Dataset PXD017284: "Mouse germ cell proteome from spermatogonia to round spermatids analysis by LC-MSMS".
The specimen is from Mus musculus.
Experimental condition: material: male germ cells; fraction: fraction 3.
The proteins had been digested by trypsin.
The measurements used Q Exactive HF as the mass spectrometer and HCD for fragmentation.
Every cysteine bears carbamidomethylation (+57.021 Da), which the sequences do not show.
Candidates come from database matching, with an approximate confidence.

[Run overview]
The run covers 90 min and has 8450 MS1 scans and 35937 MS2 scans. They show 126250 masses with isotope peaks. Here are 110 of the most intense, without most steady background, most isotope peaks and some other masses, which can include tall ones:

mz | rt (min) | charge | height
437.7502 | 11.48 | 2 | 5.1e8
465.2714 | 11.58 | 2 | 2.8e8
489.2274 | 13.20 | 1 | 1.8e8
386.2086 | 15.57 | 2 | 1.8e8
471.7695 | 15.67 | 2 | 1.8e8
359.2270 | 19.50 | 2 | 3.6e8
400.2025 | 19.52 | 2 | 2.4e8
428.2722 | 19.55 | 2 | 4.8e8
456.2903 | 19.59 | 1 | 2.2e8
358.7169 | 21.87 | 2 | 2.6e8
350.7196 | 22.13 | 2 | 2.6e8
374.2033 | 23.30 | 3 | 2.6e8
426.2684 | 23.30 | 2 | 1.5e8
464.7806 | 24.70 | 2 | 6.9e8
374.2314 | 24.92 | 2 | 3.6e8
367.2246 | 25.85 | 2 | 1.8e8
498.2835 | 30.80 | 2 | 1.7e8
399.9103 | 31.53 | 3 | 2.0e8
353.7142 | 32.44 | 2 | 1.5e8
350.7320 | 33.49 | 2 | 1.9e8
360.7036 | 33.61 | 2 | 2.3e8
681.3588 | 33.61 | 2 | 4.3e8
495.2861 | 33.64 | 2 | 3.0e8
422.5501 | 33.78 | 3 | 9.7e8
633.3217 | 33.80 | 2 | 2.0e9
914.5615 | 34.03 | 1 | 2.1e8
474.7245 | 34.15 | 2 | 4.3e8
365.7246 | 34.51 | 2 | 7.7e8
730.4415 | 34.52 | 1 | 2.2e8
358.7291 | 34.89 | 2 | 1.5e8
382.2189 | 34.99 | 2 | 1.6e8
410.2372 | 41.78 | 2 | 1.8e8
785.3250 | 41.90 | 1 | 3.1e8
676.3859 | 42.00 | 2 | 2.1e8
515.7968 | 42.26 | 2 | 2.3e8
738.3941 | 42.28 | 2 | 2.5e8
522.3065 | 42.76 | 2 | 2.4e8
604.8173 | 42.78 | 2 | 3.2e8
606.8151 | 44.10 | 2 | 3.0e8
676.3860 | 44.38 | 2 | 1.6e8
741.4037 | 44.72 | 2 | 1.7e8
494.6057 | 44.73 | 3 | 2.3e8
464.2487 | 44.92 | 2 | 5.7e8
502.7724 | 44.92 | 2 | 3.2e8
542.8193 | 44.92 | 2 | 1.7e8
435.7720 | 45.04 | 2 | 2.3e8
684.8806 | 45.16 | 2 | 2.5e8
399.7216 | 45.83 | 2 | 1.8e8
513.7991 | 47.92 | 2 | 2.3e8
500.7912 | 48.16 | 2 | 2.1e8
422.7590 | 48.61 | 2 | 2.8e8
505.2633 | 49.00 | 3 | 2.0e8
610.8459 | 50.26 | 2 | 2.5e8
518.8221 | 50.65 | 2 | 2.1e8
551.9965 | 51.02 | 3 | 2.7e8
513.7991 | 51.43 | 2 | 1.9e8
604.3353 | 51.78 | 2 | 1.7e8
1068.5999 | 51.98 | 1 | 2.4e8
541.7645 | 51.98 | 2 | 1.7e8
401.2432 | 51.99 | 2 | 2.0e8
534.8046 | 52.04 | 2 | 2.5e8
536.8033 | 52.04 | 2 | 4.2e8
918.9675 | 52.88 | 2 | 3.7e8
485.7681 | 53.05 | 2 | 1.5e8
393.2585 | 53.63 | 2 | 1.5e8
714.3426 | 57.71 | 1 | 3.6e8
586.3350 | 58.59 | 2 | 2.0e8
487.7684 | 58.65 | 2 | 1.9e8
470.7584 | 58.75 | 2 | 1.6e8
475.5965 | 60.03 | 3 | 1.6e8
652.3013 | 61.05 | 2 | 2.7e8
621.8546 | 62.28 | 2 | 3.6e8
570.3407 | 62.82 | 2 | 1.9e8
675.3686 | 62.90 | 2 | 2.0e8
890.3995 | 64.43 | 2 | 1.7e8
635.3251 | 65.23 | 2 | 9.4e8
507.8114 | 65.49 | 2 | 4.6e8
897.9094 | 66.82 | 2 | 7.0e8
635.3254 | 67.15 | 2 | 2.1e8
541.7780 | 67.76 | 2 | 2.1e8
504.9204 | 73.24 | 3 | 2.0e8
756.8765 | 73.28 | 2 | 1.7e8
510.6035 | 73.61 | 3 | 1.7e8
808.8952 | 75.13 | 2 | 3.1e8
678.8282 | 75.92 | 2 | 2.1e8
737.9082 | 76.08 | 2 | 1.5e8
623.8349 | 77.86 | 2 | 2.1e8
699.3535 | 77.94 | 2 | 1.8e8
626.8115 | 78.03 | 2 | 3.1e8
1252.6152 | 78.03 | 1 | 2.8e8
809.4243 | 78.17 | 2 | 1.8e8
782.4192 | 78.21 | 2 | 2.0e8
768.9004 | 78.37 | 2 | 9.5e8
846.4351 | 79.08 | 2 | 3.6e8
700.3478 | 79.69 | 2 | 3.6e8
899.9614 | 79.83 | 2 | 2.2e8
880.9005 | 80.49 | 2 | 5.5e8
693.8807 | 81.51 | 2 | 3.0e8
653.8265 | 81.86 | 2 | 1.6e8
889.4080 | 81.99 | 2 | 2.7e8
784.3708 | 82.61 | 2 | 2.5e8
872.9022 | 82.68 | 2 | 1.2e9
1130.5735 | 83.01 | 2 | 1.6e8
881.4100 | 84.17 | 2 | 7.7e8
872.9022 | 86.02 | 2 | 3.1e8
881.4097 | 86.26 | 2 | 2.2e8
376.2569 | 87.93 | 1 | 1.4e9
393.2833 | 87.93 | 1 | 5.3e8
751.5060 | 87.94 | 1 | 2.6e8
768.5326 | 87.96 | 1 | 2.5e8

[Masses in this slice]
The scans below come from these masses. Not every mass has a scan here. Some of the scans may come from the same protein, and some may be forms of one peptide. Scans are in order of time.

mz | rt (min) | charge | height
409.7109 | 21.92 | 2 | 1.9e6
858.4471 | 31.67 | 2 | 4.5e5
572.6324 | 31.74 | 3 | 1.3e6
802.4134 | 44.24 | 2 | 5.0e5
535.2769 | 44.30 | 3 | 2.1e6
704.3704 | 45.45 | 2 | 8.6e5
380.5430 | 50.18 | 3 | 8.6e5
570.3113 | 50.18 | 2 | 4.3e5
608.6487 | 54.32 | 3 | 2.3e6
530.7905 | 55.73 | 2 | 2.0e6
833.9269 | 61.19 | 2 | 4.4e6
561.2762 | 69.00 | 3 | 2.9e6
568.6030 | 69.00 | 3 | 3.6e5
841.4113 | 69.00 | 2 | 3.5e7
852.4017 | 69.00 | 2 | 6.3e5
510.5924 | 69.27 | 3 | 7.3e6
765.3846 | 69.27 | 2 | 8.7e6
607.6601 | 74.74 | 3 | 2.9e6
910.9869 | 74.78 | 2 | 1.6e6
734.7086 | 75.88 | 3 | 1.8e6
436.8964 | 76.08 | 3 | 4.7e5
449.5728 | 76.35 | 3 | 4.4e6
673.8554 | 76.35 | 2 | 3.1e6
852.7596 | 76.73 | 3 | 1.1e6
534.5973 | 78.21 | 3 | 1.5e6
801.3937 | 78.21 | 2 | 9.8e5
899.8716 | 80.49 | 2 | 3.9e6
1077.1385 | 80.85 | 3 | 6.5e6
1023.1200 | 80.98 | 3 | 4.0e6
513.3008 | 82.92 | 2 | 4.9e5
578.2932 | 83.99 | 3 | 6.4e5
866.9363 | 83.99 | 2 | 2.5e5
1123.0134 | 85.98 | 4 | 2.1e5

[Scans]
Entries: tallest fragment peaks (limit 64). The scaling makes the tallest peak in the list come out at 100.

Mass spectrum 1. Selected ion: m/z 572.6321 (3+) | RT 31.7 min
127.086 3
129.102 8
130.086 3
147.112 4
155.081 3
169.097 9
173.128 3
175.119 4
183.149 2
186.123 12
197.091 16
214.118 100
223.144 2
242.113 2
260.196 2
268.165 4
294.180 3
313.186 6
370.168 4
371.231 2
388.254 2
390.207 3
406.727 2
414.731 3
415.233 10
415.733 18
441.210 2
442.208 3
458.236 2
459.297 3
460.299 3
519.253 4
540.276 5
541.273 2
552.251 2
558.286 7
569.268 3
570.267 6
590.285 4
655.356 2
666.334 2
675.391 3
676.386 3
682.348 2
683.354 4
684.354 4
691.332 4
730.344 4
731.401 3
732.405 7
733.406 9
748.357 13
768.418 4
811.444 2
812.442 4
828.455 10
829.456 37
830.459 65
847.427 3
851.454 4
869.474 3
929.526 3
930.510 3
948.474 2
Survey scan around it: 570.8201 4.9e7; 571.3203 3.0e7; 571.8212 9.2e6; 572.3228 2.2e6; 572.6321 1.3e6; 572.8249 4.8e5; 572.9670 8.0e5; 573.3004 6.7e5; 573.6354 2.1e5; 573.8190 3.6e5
Ion assignments: y1 = 175.119, y3 = 390.207, y4 = 519.253, y5 = 590.285, y6 = 691.332, y7 = 748.357, y8 = 847.427, y9 = 948.474, b6 = 558.286, b8 = 768.418, b9 = 869.474, y7-18 = 730.344, b6-18 = 540.276, b9-18 = 851.454
Candidate: KASSPSPLTVGTAESQR
Match confidence: fairly high

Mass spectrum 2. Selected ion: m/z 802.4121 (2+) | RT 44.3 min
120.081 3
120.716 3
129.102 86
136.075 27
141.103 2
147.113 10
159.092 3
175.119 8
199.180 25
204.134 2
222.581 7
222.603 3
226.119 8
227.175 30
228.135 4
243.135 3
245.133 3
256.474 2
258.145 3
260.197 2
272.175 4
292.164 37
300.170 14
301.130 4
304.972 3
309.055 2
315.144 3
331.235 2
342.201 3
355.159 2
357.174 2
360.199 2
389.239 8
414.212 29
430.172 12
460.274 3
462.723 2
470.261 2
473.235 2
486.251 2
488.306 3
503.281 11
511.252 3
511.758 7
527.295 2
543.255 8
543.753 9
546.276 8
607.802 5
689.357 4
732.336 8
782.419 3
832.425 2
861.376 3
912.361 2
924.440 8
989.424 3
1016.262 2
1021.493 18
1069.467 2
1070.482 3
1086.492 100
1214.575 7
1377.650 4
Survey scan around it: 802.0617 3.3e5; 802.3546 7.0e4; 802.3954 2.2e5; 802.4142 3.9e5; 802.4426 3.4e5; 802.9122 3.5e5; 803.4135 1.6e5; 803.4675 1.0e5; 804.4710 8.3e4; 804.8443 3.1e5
Ion assignments: y1 = 175.119, y3 = 360.199, y4 = 546.276, y6 = 732.336, y7 = 861.376, y8 = 989.424, y9 = 1086.492, y9^2+ = 543.753, y10 = 1214.575, y10^2+ = 607.802, y11 = 1377.650, b2 = 227.175, y9-17 = 1069.467, a2 = 199.180, int PQ = 226.119, int YK = 292.164, int PQE = 355.159, int GEWG = 430.172, Y immonium = 136.075, W immonium = 159.092
Candidate: LLYKPQEGEWGQR
Match confidence: high

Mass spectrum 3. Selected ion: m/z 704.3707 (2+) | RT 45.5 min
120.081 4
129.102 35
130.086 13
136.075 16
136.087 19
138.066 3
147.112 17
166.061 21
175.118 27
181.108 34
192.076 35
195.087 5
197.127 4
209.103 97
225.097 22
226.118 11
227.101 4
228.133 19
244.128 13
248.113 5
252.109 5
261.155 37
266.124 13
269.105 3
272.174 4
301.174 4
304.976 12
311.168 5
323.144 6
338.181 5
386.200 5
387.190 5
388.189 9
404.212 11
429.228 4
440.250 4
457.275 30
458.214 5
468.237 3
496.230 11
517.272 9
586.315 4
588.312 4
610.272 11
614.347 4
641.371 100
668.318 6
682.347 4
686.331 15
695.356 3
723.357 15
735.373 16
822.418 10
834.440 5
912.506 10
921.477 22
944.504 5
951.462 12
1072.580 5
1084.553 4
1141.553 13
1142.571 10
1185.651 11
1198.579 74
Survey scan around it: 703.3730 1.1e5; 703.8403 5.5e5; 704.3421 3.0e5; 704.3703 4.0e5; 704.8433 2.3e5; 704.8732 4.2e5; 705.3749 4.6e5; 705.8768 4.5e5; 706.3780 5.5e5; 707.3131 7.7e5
Ion assignments: y1 = 147.112, y2 = 261.155, y4 = 457.275, y5 = 586.315, y8 = 912.506, b2 = 228.133, b4 = 496.230, b5 = 610.272, b6 = 723.357, b7 = 822.418, b8 = 951.462, y1-18 = 129.102, y1-17 = 130.086, y2-17 = 244.128, y4-17 = 440.250, a4 = 468.237, precursor-18^2+ = 695.356, int PVN = 311.168
Candidate: LNMHNLVEPVNK
Match confidence: high

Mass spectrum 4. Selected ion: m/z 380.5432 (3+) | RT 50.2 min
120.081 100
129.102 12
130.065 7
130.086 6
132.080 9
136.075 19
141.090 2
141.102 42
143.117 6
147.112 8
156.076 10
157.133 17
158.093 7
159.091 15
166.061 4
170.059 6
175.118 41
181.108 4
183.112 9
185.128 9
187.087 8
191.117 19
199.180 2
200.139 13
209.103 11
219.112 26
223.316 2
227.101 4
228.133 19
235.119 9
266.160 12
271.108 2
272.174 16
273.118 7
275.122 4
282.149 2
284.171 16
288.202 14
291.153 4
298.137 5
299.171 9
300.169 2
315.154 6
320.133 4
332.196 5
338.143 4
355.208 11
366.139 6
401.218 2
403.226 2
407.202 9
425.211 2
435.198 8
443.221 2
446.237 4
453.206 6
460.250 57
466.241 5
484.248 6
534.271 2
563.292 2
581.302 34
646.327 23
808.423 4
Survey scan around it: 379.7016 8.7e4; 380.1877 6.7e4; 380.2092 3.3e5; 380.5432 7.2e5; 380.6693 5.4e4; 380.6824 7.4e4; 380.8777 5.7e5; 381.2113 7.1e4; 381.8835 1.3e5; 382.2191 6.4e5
Ion assignments: y1 = 147.112, y2 = 284.171, y3 = 355.208, y4 = 484.248, y5 = 581.302, y5^2+ = 291.153, y7 = 808.423, b2 = 219.112, b3 = 332.196, b4 = 446.237, y1-18 = 129.102, y1-17 = 130.086, y2-18 = 266.160, y4-18 = 466.241, y5-18 = 563.292, y5-18^2+ = 282.149, a2 = 191.117, int PEA = 298.137, int AIN = 299.171, int EAH-18 = 320.133, int EAH = 338.143, int PEAH = 435.198, F immonium = 120.081
Candidate: FAINIPEAHK
Match confidence: high

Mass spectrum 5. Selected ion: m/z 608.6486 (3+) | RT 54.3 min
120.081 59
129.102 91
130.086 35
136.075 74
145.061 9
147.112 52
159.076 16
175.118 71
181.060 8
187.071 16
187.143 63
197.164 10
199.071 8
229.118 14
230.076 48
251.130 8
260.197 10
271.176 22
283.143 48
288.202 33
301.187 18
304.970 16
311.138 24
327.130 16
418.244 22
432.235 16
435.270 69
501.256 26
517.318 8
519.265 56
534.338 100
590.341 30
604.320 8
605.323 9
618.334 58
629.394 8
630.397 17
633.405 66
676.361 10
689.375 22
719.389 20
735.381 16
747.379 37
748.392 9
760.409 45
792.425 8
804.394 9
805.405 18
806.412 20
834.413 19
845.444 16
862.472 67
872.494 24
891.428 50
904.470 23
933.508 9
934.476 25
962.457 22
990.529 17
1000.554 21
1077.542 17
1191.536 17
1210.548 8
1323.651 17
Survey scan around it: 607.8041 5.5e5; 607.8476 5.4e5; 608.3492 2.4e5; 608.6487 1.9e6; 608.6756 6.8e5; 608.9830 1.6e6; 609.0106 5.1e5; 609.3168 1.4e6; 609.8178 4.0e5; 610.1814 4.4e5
Ion assignments: y1 = 175.118, y2 = 288.202, y3 = 435.270, y4 = 534.338, y5 = 633.405, y7 = 862.472, y8 = 933.508, y9 = 990.529, b3 = 432.235, b4 = 519.265, b5 = 618.334, b6 = 747.379, b7 = 834.413, b8 = 891.428, b9 = 962.457, b11 = 1191.536, y2-17 = 271.176, y3-17 = 418.244, y4-17 = 517.318, y7-17 = 845.444, b4-18 = 501.256, b4-18^2+ = 251.130, a5 = 590.341, a7 = 806.412, a9 = 934.476, int SG = 145.061, int VE = 229.118, int NN(deam) = 230.076, F immonium = 120.081
Candidate: RFQSVESGANN(deam)VVFIR
Match confidence: fairly high
Other candidates: RFQSVESGAN(deam)NVVFIR, very low
Localization is not certain.

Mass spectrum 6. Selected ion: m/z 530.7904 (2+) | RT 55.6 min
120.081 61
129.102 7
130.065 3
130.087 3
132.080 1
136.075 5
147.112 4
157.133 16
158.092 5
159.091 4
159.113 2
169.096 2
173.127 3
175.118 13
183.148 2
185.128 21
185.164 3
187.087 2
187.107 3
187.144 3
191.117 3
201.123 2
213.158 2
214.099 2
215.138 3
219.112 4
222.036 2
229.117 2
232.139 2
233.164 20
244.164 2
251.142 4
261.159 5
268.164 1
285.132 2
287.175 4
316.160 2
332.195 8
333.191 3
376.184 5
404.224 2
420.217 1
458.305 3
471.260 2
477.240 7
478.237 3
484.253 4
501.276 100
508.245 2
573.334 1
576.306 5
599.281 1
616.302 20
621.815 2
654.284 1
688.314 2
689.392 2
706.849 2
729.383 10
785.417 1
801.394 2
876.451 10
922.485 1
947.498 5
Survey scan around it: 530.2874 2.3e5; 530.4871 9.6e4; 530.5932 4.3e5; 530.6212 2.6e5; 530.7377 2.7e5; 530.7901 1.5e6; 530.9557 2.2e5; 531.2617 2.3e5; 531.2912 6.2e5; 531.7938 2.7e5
Ion assignments: y1 = 175.118, y2 = 232.139, y4 = 404.224, y5 = 501.276, y5^2+ = 251.142, y6 = 616.302, y7 = 729.383, y8 = 876.451, y9 = 947.498, b2 = 185.128, b3 = 332.195, y1-17 = 158.092, y3-17 = 316.160, y5-17 = 484.253, y6-17 = 599.281, a2 = 157.133, int PA = 169.096, int AF-28 = 191.117, int ID-28 = 201.123, int AF = 219.112, int ID = 229.117, int FI-28 = 233.164, int FI = 261.159, int FID = 376.184, F immonium = 120.081
Candidate: LAFIDPATGR
Match confidence: high

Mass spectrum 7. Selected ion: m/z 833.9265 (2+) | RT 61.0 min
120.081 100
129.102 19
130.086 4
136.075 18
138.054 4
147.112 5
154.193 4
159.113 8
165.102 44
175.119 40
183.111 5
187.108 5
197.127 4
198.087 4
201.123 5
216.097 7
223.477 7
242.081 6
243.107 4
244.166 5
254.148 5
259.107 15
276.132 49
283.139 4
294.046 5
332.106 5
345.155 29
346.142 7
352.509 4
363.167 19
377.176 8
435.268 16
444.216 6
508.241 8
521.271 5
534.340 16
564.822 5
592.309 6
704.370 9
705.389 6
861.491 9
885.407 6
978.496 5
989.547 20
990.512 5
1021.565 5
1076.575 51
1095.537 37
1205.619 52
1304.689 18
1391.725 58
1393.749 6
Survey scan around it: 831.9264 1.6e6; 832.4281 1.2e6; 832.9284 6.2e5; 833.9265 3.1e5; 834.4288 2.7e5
Relative to scan 5, this peptide measures about 157.09 Da lighter. Shared peaks include that scan's y1, y3 and y4.
Ion assignments: y1 = 175.119, y3 = 435.268, y4 = 534.340, y7 = 861.491, y9 = 989.547, y10 = 1076.575, y11 = 1205.619, y12 = 1304.689, y13 = 1391.725, b2 = 276.132, b3 = 363.167, b2-17 = 259.107, b3-18 = 345.155, b3-17 = 346.142, b4-18 = 444.216, int SV-28 = 159.113, int SV = 187.108, int QS-18 = 198.087, int QS = 216.097, int GAN = 243.107, F immonium = 120.081
Candidate: FQSVESGANNVVFIR
Match confidence: high

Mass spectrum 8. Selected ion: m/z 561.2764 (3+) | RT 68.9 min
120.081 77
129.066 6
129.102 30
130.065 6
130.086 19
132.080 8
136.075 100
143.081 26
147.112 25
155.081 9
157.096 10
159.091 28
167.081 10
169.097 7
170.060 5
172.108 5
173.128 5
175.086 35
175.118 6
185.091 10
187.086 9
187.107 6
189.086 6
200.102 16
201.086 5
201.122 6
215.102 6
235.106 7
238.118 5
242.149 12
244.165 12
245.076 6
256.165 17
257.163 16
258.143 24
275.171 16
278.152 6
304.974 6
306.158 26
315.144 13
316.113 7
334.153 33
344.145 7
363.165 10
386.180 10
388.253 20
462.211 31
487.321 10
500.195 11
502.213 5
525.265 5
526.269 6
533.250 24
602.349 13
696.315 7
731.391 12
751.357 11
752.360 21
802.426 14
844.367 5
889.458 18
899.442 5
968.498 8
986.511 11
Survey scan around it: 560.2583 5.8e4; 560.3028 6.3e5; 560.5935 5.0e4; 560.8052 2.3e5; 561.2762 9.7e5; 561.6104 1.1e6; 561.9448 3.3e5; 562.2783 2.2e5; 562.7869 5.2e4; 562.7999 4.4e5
Ion assignments: y1 = 147.112, y2 = 275.171, y3 = 388.253, y4 = 487.321, y4^2+ = 244.165, y5 = 602.349, y6 = 731.391, y7 = 802.426, y8 = 889.458, y9 = 986.511, b2 = 334.153, b3 = 462.211, b4 = 533.250, b5 = 696.315, y1-18 = 129.102, y1-17 = 130.086, y2-17 = 258.143, y9-18 = 968.498, a2 = 306.158, int PS-28 = 157.096, int PS-18 = 167.081, int QA-28 = 172.108, int PS = 185.091, int DV-28 = 187.107, int QA = 200.102, int AE = 201.086, int DV = 215.102, int AY = 235.106, int LQ = 242.149, int ED = 245.076, int WQ = 315.144, int AED = 316.113, int EDV = 344.145, int QAY = 363.165, int WQA = 386.180, int PSAED = 500.195, F immonium = 120.081, Y immonium = 136.075, W immonium = 159.091
Candidate: FWQAYPSAEDVLQK
Match confidence: high

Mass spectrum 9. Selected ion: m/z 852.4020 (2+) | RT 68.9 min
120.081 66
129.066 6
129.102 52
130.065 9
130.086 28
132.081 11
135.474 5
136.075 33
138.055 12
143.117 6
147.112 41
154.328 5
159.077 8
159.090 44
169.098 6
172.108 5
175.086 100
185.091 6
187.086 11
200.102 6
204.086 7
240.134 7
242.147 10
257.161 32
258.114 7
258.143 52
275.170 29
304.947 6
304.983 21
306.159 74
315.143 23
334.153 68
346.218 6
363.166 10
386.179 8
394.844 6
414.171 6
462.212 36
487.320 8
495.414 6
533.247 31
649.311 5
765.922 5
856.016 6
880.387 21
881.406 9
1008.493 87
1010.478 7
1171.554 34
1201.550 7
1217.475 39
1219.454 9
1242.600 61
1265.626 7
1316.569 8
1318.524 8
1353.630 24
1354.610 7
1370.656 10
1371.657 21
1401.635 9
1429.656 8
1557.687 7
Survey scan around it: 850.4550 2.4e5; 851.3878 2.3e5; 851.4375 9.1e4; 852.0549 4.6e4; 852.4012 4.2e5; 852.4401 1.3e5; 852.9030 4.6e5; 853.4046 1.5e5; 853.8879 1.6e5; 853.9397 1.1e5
Relative to scan 8, the neutral mass is about 21.98 Da heavier. Recurring here: that scan's b2, b3, b4, y1, y2 and y4. Shifted by that mass: that scan's y9 to 1008.493.
Ion assignments: y1 = 147.112, y2 = 275.170, y4 = 487.320, y9 = 1008.493, y10 = 1171.554, y11 = 1242.600, y12 = 1370.656, b2 = 334.153, b3 = 462.212, b4 = 533.247, b7 = 880.387, b10 = 1217.475, b11 = 1316.569, b13 = 1557.687, y1-18 = 129.102, y1-17 = 130.086, y2-18 = 257.161, y2-17 = 258.143, y12-17 = 1353.630, a2 = 306.159, int SA = 159.077, int QA-28 = 172.108, int PS = 185.091, int QA = 200.102, int LQ = 242.147, int WQ = 315.143, int QAY = 363.166, int WQA = 386.179, F immonium = 120.081, Y immonium = 136.075, W immonium = 159.090
Candidate: FWQAYPSAEDVLQK with a sodium ion in place of a proton (+21.982 Da); the site is not settled
Match confidence: fairly high

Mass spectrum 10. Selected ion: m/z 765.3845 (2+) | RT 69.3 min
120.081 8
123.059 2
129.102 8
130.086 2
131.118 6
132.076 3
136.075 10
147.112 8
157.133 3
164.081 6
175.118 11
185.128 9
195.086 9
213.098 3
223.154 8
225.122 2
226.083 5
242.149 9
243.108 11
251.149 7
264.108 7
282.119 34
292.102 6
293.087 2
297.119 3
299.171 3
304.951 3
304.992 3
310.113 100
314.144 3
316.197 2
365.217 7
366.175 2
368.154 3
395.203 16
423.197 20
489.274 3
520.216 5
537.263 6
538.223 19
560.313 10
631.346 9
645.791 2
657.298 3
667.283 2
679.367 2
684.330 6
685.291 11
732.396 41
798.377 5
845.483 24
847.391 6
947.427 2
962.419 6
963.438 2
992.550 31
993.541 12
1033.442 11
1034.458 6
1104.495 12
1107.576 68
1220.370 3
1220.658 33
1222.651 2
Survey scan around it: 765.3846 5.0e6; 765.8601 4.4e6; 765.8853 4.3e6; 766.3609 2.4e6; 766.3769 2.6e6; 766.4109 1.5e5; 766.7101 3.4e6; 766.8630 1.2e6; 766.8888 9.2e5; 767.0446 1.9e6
Ion assignments: y1 = 175.118, y4 = 489.274, y5 = 560.313, y6 = 631.346, y7 = 732.396, y8 = 845.483, y9 = 992.550, y10 = 1107.576, y11 = 1220.658, y12^2+ = 679.367, b3 = 310.113, b4 = 423.197, b5 = 538.223, b6 = 685.291, b7 = 798.377, b3-18 = 292.102, b3-17 = 293.087, b5-18 = 520.216, b6-18 = 667.283, a3 = 282.119, a4 = 395.203, a6 = 657.298, int GH = 195.086, int HI-28 = 223.154, int HI = 251.149, int HID = 366.175, F immonium = 120.081
Candidate: N(deam)GHIDFITAASNLR
Match confidence: high

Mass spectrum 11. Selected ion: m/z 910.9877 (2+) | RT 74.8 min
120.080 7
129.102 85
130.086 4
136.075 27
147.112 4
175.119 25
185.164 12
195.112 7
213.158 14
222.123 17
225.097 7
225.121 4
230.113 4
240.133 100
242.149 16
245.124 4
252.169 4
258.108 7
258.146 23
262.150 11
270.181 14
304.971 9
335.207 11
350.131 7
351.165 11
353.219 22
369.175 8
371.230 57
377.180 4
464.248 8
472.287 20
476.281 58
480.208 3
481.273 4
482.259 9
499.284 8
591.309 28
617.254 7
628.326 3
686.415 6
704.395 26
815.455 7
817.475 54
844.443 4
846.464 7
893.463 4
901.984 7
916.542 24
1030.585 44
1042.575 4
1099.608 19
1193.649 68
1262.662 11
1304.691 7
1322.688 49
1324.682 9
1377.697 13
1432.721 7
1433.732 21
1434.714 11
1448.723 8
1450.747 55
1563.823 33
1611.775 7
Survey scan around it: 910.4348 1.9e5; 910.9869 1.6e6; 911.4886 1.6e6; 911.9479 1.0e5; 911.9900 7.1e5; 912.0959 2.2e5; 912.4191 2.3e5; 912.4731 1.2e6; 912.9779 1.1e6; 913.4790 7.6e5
Ion assignments: y1 = 175.119, y2 = 262.150, y4 = 476.281, y5 = 591.309, y6 = 704.395, y7 = 817.475, y8 = 916.542, y9 = 1030.585, y10 = 1193.649, y11 = 1322.688, y12 = 1450.747, y13 = 1563.823, y14^2+ = 846.464, b2 = 258.146, b3 = 371.230, b4 = 499.284, b5 = 628.326, y2-17 = 245.124, y11-18 = 1304.691, y12-18 = 1432.721, y12-17 = 1433.732, b2-18 = 240.133, b3-18 = 353.219, b4-18 = 481.273, b4-17 = 482.259, precursor-18^2+ = 901.984, int VL-28 = 185.164, int VL = 213.158, int QE-28 = 230.113, int IQ = 242.149, int QE = 258.108, int YNV = 377.180, Y immonium = 136.075
Candidate: EKIQEYNVLLDTLSR
Match confidence: high

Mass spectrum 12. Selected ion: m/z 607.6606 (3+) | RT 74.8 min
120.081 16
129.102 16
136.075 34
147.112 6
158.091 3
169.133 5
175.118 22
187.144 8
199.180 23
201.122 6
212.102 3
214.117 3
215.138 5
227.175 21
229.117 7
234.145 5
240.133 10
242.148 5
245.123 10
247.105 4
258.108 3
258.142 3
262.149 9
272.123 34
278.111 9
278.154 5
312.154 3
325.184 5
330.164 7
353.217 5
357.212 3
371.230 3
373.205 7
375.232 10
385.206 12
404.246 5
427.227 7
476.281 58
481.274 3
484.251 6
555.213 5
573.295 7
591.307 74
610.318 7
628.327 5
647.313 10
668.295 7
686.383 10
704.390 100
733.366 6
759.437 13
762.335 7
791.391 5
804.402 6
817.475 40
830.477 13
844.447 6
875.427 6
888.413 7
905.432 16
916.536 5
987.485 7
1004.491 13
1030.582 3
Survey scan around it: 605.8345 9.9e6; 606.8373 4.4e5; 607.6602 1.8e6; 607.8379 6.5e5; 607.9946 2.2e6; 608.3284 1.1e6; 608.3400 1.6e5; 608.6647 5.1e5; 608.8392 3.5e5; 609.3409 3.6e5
The same neutral mass as scan 11, in a different charge state and at about the same time. The peaks in common include that scan's y1, y2, y4, y5, y6, y7, y8 and y9.
Ion assignments: y1 = 175.118, y2 = 262.149, y3 = 375.232, y4 = 476.281, y5 = 591.307, y6 = 704.390, y7 = 817.475, y8 = 916.536, y9 = 1030.582, y12^3+ = 484.251, b2 = 258.142, b3 = 371.230, b5 = 628.327, b6 = 791.391, b7 = 905.432, b8 = 1004.491, y1-17 = 158.091, y2-17 = 245.123, y5-18 = 573.295, y6-18 = 686.383, b2-18 = 240.133, b3-18 = 353.217, b4-18 = 481.274, b5-18 = 610.318, b7-17 = 888.413, int TL-28 = 187.144, int LL-28 = 199.180, int LS = 201.122, int NV = 214.117, int TL = 215.138, int LL = 227.175, int LD = 229.117, int IQ = 242.148, int QE = 258.108, int YN = 278.111, int LDT-18 = 312.154, int LDT = 330.164, Y immonium = 136.075
Candidate: EKIQEYNVLLDTLSR
Match confidence: high

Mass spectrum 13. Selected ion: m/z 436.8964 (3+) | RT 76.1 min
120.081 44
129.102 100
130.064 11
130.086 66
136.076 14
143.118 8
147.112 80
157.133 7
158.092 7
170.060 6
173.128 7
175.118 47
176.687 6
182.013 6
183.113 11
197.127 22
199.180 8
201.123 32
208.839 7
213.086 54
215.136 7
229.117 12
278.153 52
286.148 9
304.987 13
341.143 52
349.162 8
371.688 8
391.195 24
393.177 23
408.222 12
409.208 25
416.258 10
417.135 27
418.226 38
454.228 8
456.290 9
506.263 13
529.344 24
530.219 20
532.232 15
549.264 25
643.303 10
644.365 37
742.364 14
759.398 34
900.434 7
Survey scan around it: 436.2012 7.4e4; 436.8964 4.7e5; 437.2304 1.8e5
Ion assignments: y1 = 147.112, y2 = 278.153, y3 = 417.135, y4 = 530.219, y5 = 643.303, y6 = 742.364, y6^2+ = 371.688, b4 = 454.228, y1-18 = 129.102, y1-17 = 130.086, int PDQ = 341.143
Candidate: IPDQLVILDMK with an aluminium ion in place of three protons (+23.958 Da) (unlocalised)
Match confidence: fairly high

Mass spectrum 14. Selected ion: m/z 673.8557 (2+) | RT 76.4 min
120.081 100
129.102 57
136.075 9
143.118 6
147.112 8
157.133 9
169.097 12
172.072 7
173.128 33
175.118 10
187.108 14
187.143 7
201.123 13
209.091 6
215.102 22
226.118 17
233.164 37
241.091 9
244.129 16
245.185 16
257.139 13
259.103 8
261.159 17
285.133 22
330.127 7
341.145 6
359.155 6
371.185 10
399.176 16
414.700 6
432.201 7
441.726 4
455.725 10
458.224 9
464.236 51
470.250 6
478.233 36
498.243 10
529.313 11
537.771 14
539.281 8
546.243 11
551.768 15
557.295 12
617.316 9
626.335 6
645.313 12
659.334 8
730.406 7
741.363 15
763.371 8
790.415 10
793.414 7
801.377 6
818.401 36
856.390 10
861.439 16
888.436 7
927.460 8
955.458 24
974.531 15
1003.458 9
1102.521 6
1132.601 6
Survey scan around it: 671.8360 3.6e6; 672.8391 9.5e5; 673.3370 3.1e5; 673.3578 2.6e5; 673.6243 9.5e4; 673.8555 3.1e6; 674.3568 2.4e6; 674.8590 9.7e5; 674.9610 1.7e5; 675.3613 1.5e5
Ion assignments: y2 = 245.185, y4 = 529.313, y6 = 790.415, y9 = 1132.601, b2 = 215.102, b3 = 330.127, b4 = 458.224, b5 = 557.295, b7 = 818.401, b8 = 955.458, b8^2+ = 478.233, b9 = 1102.521, b9^2+ = 551.768, b5-18 = 539.281, b7-17 = 801.377, a2 = 187.108, a8 = 927.460, int DDK = 359.155, int NFH = 399.176, int FHF = 432.201, int VNFH = 498.243, int NFHF = 546.243, F immonium = 120.081
Candidate: VDDKVNFHFIL
Match confidence: high

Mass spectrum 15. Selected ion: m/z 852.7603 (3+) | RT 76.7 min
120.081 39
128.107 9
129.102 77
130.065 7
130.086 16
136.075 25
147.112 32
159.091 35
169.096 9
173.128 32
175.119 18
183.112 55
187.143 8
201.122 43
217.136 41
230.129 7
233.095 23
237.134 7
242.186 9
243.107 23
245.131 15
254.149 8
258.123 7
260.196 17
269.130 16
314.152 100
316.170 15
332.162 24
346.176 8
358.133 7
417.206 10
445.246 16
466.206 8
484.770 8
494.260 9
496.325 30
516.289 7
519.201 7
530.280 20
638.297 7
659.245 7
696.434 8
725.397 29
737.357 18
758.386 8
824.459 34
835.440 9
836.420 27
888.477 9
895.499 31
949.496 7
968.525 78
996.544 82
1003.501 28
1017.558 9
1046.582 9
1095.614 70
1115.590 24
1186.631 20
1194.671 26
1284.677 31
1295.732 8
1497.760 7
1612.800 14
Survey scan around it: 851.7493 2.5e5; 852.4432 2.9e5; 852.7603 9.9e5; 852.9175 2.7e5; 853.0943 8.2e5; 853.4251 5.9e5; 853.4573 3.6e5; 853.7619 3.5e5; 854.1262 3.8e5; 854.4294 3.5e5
Ion assignments: y1 = 147.112, y2 = 260.196, y4 = 496.325, y6 = 725.397, y7 = 824.459, y8 = 895.499, y9 = 996.544, y10 = 1095.614, y11 = 1194.671, y12 = 1295.732, y15 = 1612.800, b2 = 201.122, b3 = 332.162, b4 = 445.246, b5 = 516.289, y1-18 = 129.102, y1-17 = 130.086, y2-18 = 242.186, b2-18 = 183.112, b3-18 = 314.152, a2 = 173.128, int MI-28 = 217.136, int AW-28 = 230.129, int TM = 233.095, int HV = 237.134, int NQ = 243.107, int MI = 245.131, int AW = 258.123, int MIA = 316.170, int TMI = 346.176, int NQD = 358.133, int VNDH = 466.206, W immonium = 159.091
Candidate: VTMIAWNQDDSTVVTAVNDHVLK
Match confidence: high

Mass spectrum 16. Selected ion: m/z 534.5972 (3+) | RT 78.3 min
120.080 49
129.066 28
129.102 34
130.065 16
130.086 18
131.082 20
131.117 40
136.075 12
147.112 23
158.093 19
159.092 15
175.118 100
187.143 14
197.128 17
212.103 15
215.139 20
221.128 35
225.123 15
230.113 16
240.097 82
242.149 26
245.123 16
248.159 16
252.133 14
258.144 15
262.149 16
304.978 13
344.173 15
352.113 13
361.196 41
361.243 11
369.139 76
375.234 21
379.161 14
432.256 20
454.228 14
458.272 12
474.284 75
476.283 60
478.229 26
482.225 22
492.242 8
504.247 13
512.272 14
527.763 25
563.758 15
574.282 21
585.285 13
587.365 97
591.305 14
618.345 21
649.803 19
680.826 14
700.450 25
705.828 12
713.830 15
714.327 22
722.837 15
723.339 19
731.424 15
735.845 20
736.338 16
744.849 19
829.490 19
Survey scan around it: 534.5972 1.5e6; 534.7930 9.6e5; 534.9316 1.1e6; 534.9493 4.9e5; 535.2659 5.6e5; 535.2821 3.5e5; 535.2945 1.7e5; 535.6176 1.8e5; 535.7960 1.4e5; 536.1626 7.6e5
Compared with scan 12, the neutral mass is about 219.19 Da lighter. The peaks in common include scan 12's y1, y2, y3 and y4.
Ion assignments: y1 = 175.118, y2 = 262.149, y3 = 375.234, y4 = 476.283, y11^2+ = 680.826, y12^2+ = 744.849, b2 = 242.149, y1-17 = 158.093, y2-17 = 245.123, y4-18 = 458.272, y12-18^2+ = 735.845, y12-17^2+ = 736.338, b2-17 = 225.123, Y immonium = 136.075
Candidate: IQEYNVLLDTLSR with a calcium ion in place of two protons (+37.947 Da); the site is not settled
Match confidence: fairly high

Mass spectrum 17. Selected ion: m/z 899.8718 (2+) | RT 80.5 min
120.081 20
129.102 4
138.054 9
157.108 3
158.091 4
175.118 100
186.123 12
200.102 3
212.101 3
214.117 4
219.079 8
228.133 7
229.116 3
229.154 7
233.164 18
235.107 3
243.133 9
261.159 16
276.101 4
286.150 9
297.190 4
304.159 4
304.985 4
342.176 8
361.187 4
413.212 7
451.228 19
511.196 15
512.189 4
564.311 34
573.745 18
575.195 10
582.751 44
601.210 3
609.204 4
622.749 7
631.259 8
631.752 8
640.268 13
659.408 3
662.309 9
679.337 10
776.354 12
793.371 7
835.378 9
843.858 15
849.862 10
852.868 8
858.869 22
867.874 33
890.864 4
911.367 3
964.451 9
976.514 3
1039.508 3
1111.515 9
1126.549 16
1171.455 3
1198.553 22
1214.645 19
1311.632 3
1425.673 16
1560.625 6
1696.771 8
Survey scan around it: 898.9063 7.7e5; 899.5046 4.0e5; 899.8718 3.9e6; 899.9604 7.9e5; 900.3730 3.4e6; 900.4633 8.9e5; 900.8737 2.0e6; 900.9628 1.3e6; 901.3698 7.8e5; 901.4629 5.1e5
Ion assignments: none
Candidate: no peptide assigned

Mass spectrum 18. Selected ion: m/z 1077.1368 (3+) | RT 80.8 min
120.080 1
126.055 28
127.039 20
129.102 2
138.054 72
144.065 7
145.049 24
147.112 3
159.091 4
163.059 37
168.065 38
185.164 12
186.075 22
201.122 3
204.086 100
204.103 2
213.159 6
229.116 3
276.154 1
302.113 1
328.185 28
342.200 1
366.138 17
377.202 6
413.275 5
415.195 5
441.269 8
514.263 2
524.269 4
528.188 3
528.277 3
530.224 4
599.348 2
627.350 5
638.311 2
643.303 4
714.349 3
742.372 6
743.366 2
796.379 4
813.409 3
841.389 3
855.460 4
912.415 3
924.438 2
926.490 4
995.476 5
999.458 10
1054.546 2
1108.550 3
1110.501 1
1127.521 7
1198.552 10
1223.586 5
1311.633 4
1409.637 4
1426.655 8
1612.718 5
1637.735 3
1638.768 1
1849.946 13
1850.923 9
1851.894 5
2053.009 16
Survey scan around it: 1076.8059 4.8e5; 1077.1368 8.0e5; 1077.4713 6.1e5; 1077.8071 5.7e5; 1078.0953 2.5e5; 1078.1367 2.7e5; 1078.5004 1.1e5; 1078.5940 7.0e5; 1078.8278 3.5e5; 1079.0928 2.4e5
Ion assignments: none
Candidate: unknown

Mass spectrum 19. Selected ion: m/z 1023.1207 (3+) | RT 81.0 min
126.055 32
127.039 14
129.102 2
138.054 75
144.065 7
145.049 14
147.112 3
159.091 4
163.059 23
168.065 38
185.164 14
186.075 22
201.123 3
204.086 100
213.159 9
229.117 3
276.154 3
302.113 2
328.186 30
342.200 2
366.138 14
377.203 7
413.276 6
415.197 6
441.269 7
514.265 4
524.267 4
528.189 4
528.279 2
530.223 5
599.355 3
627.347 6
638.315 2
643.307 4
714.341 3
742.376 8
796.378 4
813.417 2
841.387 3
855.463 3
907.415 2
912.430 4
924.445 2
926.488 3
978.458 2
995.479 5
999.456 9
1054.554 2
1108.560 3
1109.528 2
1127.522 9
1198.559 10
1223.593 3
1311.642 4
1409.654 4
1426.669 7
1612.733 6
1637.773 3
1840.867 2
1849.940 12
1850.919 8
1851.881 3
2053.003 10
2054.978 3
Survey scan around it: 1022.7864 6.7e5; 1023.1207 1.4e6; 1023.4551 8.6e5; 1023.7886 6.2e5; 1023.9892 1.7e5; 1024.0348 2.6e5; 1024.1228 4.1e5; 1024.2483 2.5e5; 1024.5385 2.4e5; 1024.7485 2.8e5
Ion assignments: y1 = 147.112, y2 = 276.154, y3 = 377.203, y4 = 524.267, y5 = 638.315, y7 = 796.378, y8 = 924.445, y9 = 995.479, y10 = 1108.560, y11 = 1223.593, y12 = 1409.654, y14 = 1637.773, b2 = 213.159, b3 = 328.186, b4 = 441.269, b5 = 627.347, b6 = 742.376, b7 = 855.463, b8 = 926.488, b9 = 1054.554, y1-18 = 129.102, y8-17 = 907.415, y9-17 = 978.458, a2 = 185.164, a4 = 413.276, a5 = 599.355, HexNAc fragment = 138.054, HexNAc fragment = 144.065, HexNAc-2H2O = 168.065, HexNAc-H2O = 186.075, HexNAc = 204.086, HexHexNAc = 366.138, Hex2HexNAc = 528.189, Y0 = 1849.940, Y1 = 2053.003, int ID-28 = 201.123, int ID = 229.117, int WD = 302.113, int IDL = 342.200, int DLW = 415.197, int IDLW = 528.279, int DLWD = 530.223, W immonium = 159.091
Candidate: VIDLWDLAQSAN(HexNAc2Hex5)FTEK picked at isotope +1
Match confidence: fairly high

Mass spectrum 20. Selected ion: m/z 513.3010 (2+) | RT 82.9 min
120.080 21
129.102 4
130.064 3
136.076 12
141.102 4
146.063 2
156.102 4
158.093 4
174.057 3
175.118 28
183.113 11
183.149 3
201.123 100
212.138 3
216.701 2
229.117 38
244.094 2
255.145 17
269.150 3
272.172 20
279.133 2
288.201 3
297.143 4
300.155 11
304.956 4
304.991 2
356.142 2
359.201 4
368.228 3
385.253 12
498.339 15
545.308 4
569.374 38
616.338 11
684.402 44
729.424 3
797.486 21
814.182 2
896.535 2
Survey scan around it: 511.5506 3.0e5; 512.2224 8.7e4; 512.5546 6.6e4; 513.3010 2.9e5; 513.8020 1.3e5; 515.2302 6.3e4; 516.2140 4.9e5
Ion assignments: y1 = 175.118, y2 = 272.172, y3 = 385.253, y4 = 498.339, y5 = 569.374, y6 = 684.402, y7 = 797.486, b2 = 229.117, y1-17 = 158.093, y2-17 = 255.145, y3-17 = 368.228, a2 = 201.123, int LDA = 300.155
Candidate: DLLDALLPR
Match confidence: high

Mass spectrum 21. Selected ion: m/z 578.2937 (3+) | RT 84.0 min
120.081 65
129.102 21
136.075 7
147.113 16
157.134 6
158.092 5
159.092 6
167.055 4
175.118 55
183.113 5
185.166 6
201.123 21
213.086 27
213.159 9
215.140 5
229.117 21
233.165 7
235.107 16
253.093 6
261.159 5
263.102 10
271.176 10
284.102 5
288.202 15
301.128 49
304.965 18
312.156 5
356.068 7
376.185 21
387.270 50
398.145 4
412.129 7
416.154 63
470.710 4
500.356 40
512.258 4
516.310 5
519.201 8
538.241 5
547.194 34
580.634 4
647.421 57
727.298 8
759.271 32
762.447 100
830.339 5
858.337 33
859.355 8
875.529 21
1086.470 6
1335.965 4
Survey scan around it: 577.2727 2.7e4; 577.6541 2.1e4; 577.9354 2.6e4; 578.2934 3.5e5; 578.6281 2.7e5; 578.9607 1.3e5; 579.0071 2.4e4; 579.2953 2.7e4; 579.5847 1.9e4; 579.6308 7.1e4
Ion assignments: y1 = 175.118, y2 = 288.202, y3 = 387.270, y4 = 500.356, y5 = 647.421, y6 = 762.447, y7 = 875.529, b2 = 301.128, b3 = 416.154, b4 = 547.194, b6 = 759.271, b7 = 858.337, y1-17 = 158.092, y2-17 = 271.176, b3-18 = 398.145, a4 = 519.201, int VI-28 = 185.166, int ID-28 = 201.123, int PD = 213.086, int VI = 213.159, int ID = 229.117, int FL-28 = 233.165, int DF-28 = 235.107, int HD = 253.093, int FL = 261.159, int DF = 263.102, int PDV = 312.156, int IDF = 376.185, F immonium = 120.081, Y immonium = 136.075
Candidate: YHDMPDVIDFLVLR
Match confidence: high

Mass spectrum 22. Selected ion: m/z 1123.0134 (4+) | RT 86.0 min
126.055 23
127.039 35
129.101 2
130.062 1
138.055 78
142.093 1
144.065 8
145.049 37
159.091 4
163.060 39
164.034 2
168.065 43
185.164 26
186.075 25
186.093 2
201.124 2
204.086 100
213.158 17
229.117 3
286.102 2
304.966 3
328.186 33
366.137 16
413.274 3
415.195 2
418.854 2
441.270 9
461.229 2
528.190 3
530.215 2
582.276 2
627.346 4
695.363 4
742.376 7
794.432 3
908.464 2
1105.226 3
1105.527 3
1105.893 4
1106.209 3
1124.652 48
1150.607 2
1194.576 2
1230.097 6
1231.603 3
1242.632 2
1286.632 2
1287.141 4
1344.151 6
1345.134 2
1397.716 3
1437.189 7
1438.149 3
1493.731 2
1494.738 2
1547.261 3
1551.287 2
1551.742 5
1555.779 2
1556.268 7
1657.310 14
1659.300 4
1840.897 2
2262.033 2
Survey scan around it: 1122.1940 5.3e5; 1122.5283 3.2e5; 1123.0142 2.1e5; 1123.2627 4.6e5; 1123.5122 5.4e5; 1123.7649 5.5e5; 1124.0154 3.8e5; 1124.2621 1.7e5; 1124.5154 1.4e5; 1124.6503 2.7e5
Ion assignments: y9 = 1150.607, b2 = 213.158, b3 = 328.186, b4 = 441.270, b5 = 627.346, b6 = 742.376, y1-18 = 129.101, a2 = 185.164, a4 = 413.274, HexNAc fragment = 138.055, HexNAc fragment = 144.065, HexNAc-2H2O = 168.065, HexNAc-H2O = 186.075, HexNAc = 204.086, HexHexNAc = 366.137, Hex2HexNAc = 528.190, Y1^3+ = 1105.226, Y0^2+ = 1555.779, Y1^2+ = 1657.310, int ID-28 = 201.124, int ID = 229.117, int DLW = 415.195, W immonium = 159.091, Y0^2+ 13C = 1556.268
Candidate: VIDLWDLAQSAN(HexNAc2Hex6)FTEKELESFREELK
Match confidence: fairly high

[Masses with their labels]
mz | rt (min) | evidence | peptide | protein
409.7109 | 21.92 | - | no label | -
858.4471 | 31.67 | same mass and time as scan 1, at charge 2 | KASSPSPLTVGTAESQR | Dcp1a
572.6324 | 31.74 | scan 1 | KASSPSPLTVGTAESQR | Dcp1a
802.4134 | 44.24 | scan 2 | LLYKPQEGEWGQR | Brwd1
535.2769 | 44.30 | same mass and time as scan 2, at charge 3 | LLYKPQEGEWGQR | Brwd1
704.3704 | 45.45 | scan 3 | LNMHNLVEPVNK | Dcp1a
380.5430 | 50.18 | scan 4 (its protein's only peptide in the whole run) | FAINIPEAHK | Ltn1 (rests on one peptide)
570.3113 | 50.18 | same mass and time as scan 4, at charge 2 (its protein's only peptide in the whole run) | FAINIPEAHK | Ltn1 (rests on one peptide)
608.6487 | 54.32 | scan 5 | RFQSVESGANN(deam)VVFIR (site uncertain) | Thumpd1
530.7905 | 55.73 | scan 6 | LAFIDPATGR | Brwd1
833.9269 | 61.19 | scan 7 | FQSVESGANNVVFIR | Thumpd1
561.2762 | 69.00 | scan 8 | FWQAYPSAEDVLQK | Uba6
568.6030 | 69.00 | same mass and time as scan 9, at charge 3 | FWQAYPSAEDVLQK with a sodium ion in place of a proton (+21.982 Da); the site is not settled | Uba6
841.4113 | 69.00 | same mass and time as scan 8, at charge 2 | FWQAYPSAEDVLQK | Uba6
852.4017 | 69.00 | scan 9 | FWQAYPSAEDVLQK plus a sodium ion in place of a proton (+21.982 Da), site not determined | Uba6
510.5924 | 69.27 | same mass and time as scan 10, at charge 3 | N(deam)GHIDFITAASNLR | Uba6
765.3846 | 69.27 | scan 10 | N(deam)GHIDFITAASNLR | Uba6
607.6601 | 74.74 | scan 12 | EKIQEYNVLLDTLSR | Lrpap1
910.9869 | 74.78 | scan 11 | EKIQEYNVLLDTLSR | Lrpap1
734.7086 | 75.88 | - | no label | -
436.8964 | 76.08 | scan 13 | IPDQLVILDMK plus an aluminium ion in place of three protons (+23.958 Da), site not determined | Tmed10
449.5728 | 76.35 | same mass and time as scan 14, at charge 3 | VDDKVNFHFIL | Uchl1
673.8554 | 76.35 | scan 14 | VDDKVNFHFIL | Uchl1
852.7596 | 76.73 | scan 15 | VTMIAWNQDDSTVVTAVNDHVLK | Brwd1
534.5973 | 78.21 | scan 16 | IQEYNVLLDTLSR with a calcium ion in place of two protons (+37.947 Da); the site is not settled | Lrpap1
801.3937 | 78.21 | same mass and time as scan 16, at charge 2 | IQEYNVLLDTLSR plus a calcium ion in place of two protons (+37.947 Da), site not determined | Lrpap1
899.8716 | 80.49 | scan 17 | no label | -
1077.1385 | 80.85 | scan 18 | no label | -
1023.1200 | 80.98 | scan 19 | VIDLWDLAQSAN(HexNAc2Hex5)FTEK picked at isotope +1 | Lrpap1
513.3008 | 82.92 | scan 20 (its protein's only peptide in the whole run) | DLLDALLPR | Usb1 (rests on one peptide)
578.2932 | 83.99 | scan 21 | YHDMPDVIDFLVLR | Brwd1 (or a close relative)
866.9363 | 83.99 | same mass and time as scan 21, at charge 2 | YHDMPDVIDFLVLR | Brwd1 (or a close relative)
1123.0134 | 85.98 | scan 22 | VIDLWDLAQSAN(HexNAc2Hex6)FTEKELESFREELK | Lrpap1

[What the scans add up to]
- Scans 1 and 3: 2 peptides of mRNA-decapping enzyme 1A (Dcp1a, Q91YD3). These scans cover residues 93-104 and 540-556 of its 602 residues.
- Scans 2, 6, 15 and 21: 4 peptides of Bromodomain and WD repeat-containing protein 1 (Brwd1, Q921C3). These scans cover residues 429-451, 1025-1034, 1044-1057 and 1149-1161 of its 2304 residues. 1 of the peptides could also come from a close relative.
- Scans 5 and 7: 2 peptides of THUMP domain-containing protein 1 (Thumpd1, Q99J36). These scans cover residues 116-131 of its 350 residues.
- Scans 8, 9 and 10: 2 peptides of Ubiquitin-like modifier-activating enzyme 6 (Uba6, Q8C7R4). These scans cover residues 659-672 and 856-869 of its 1053 residues.
- Scans 11, 12, 16, 19 and 22: 4 peptides of Alpha-2-macroglobulin receptor-associated protein (Lrpap1, P55302). These scans cover residues 184-198 and 260-285 of its 360 residues.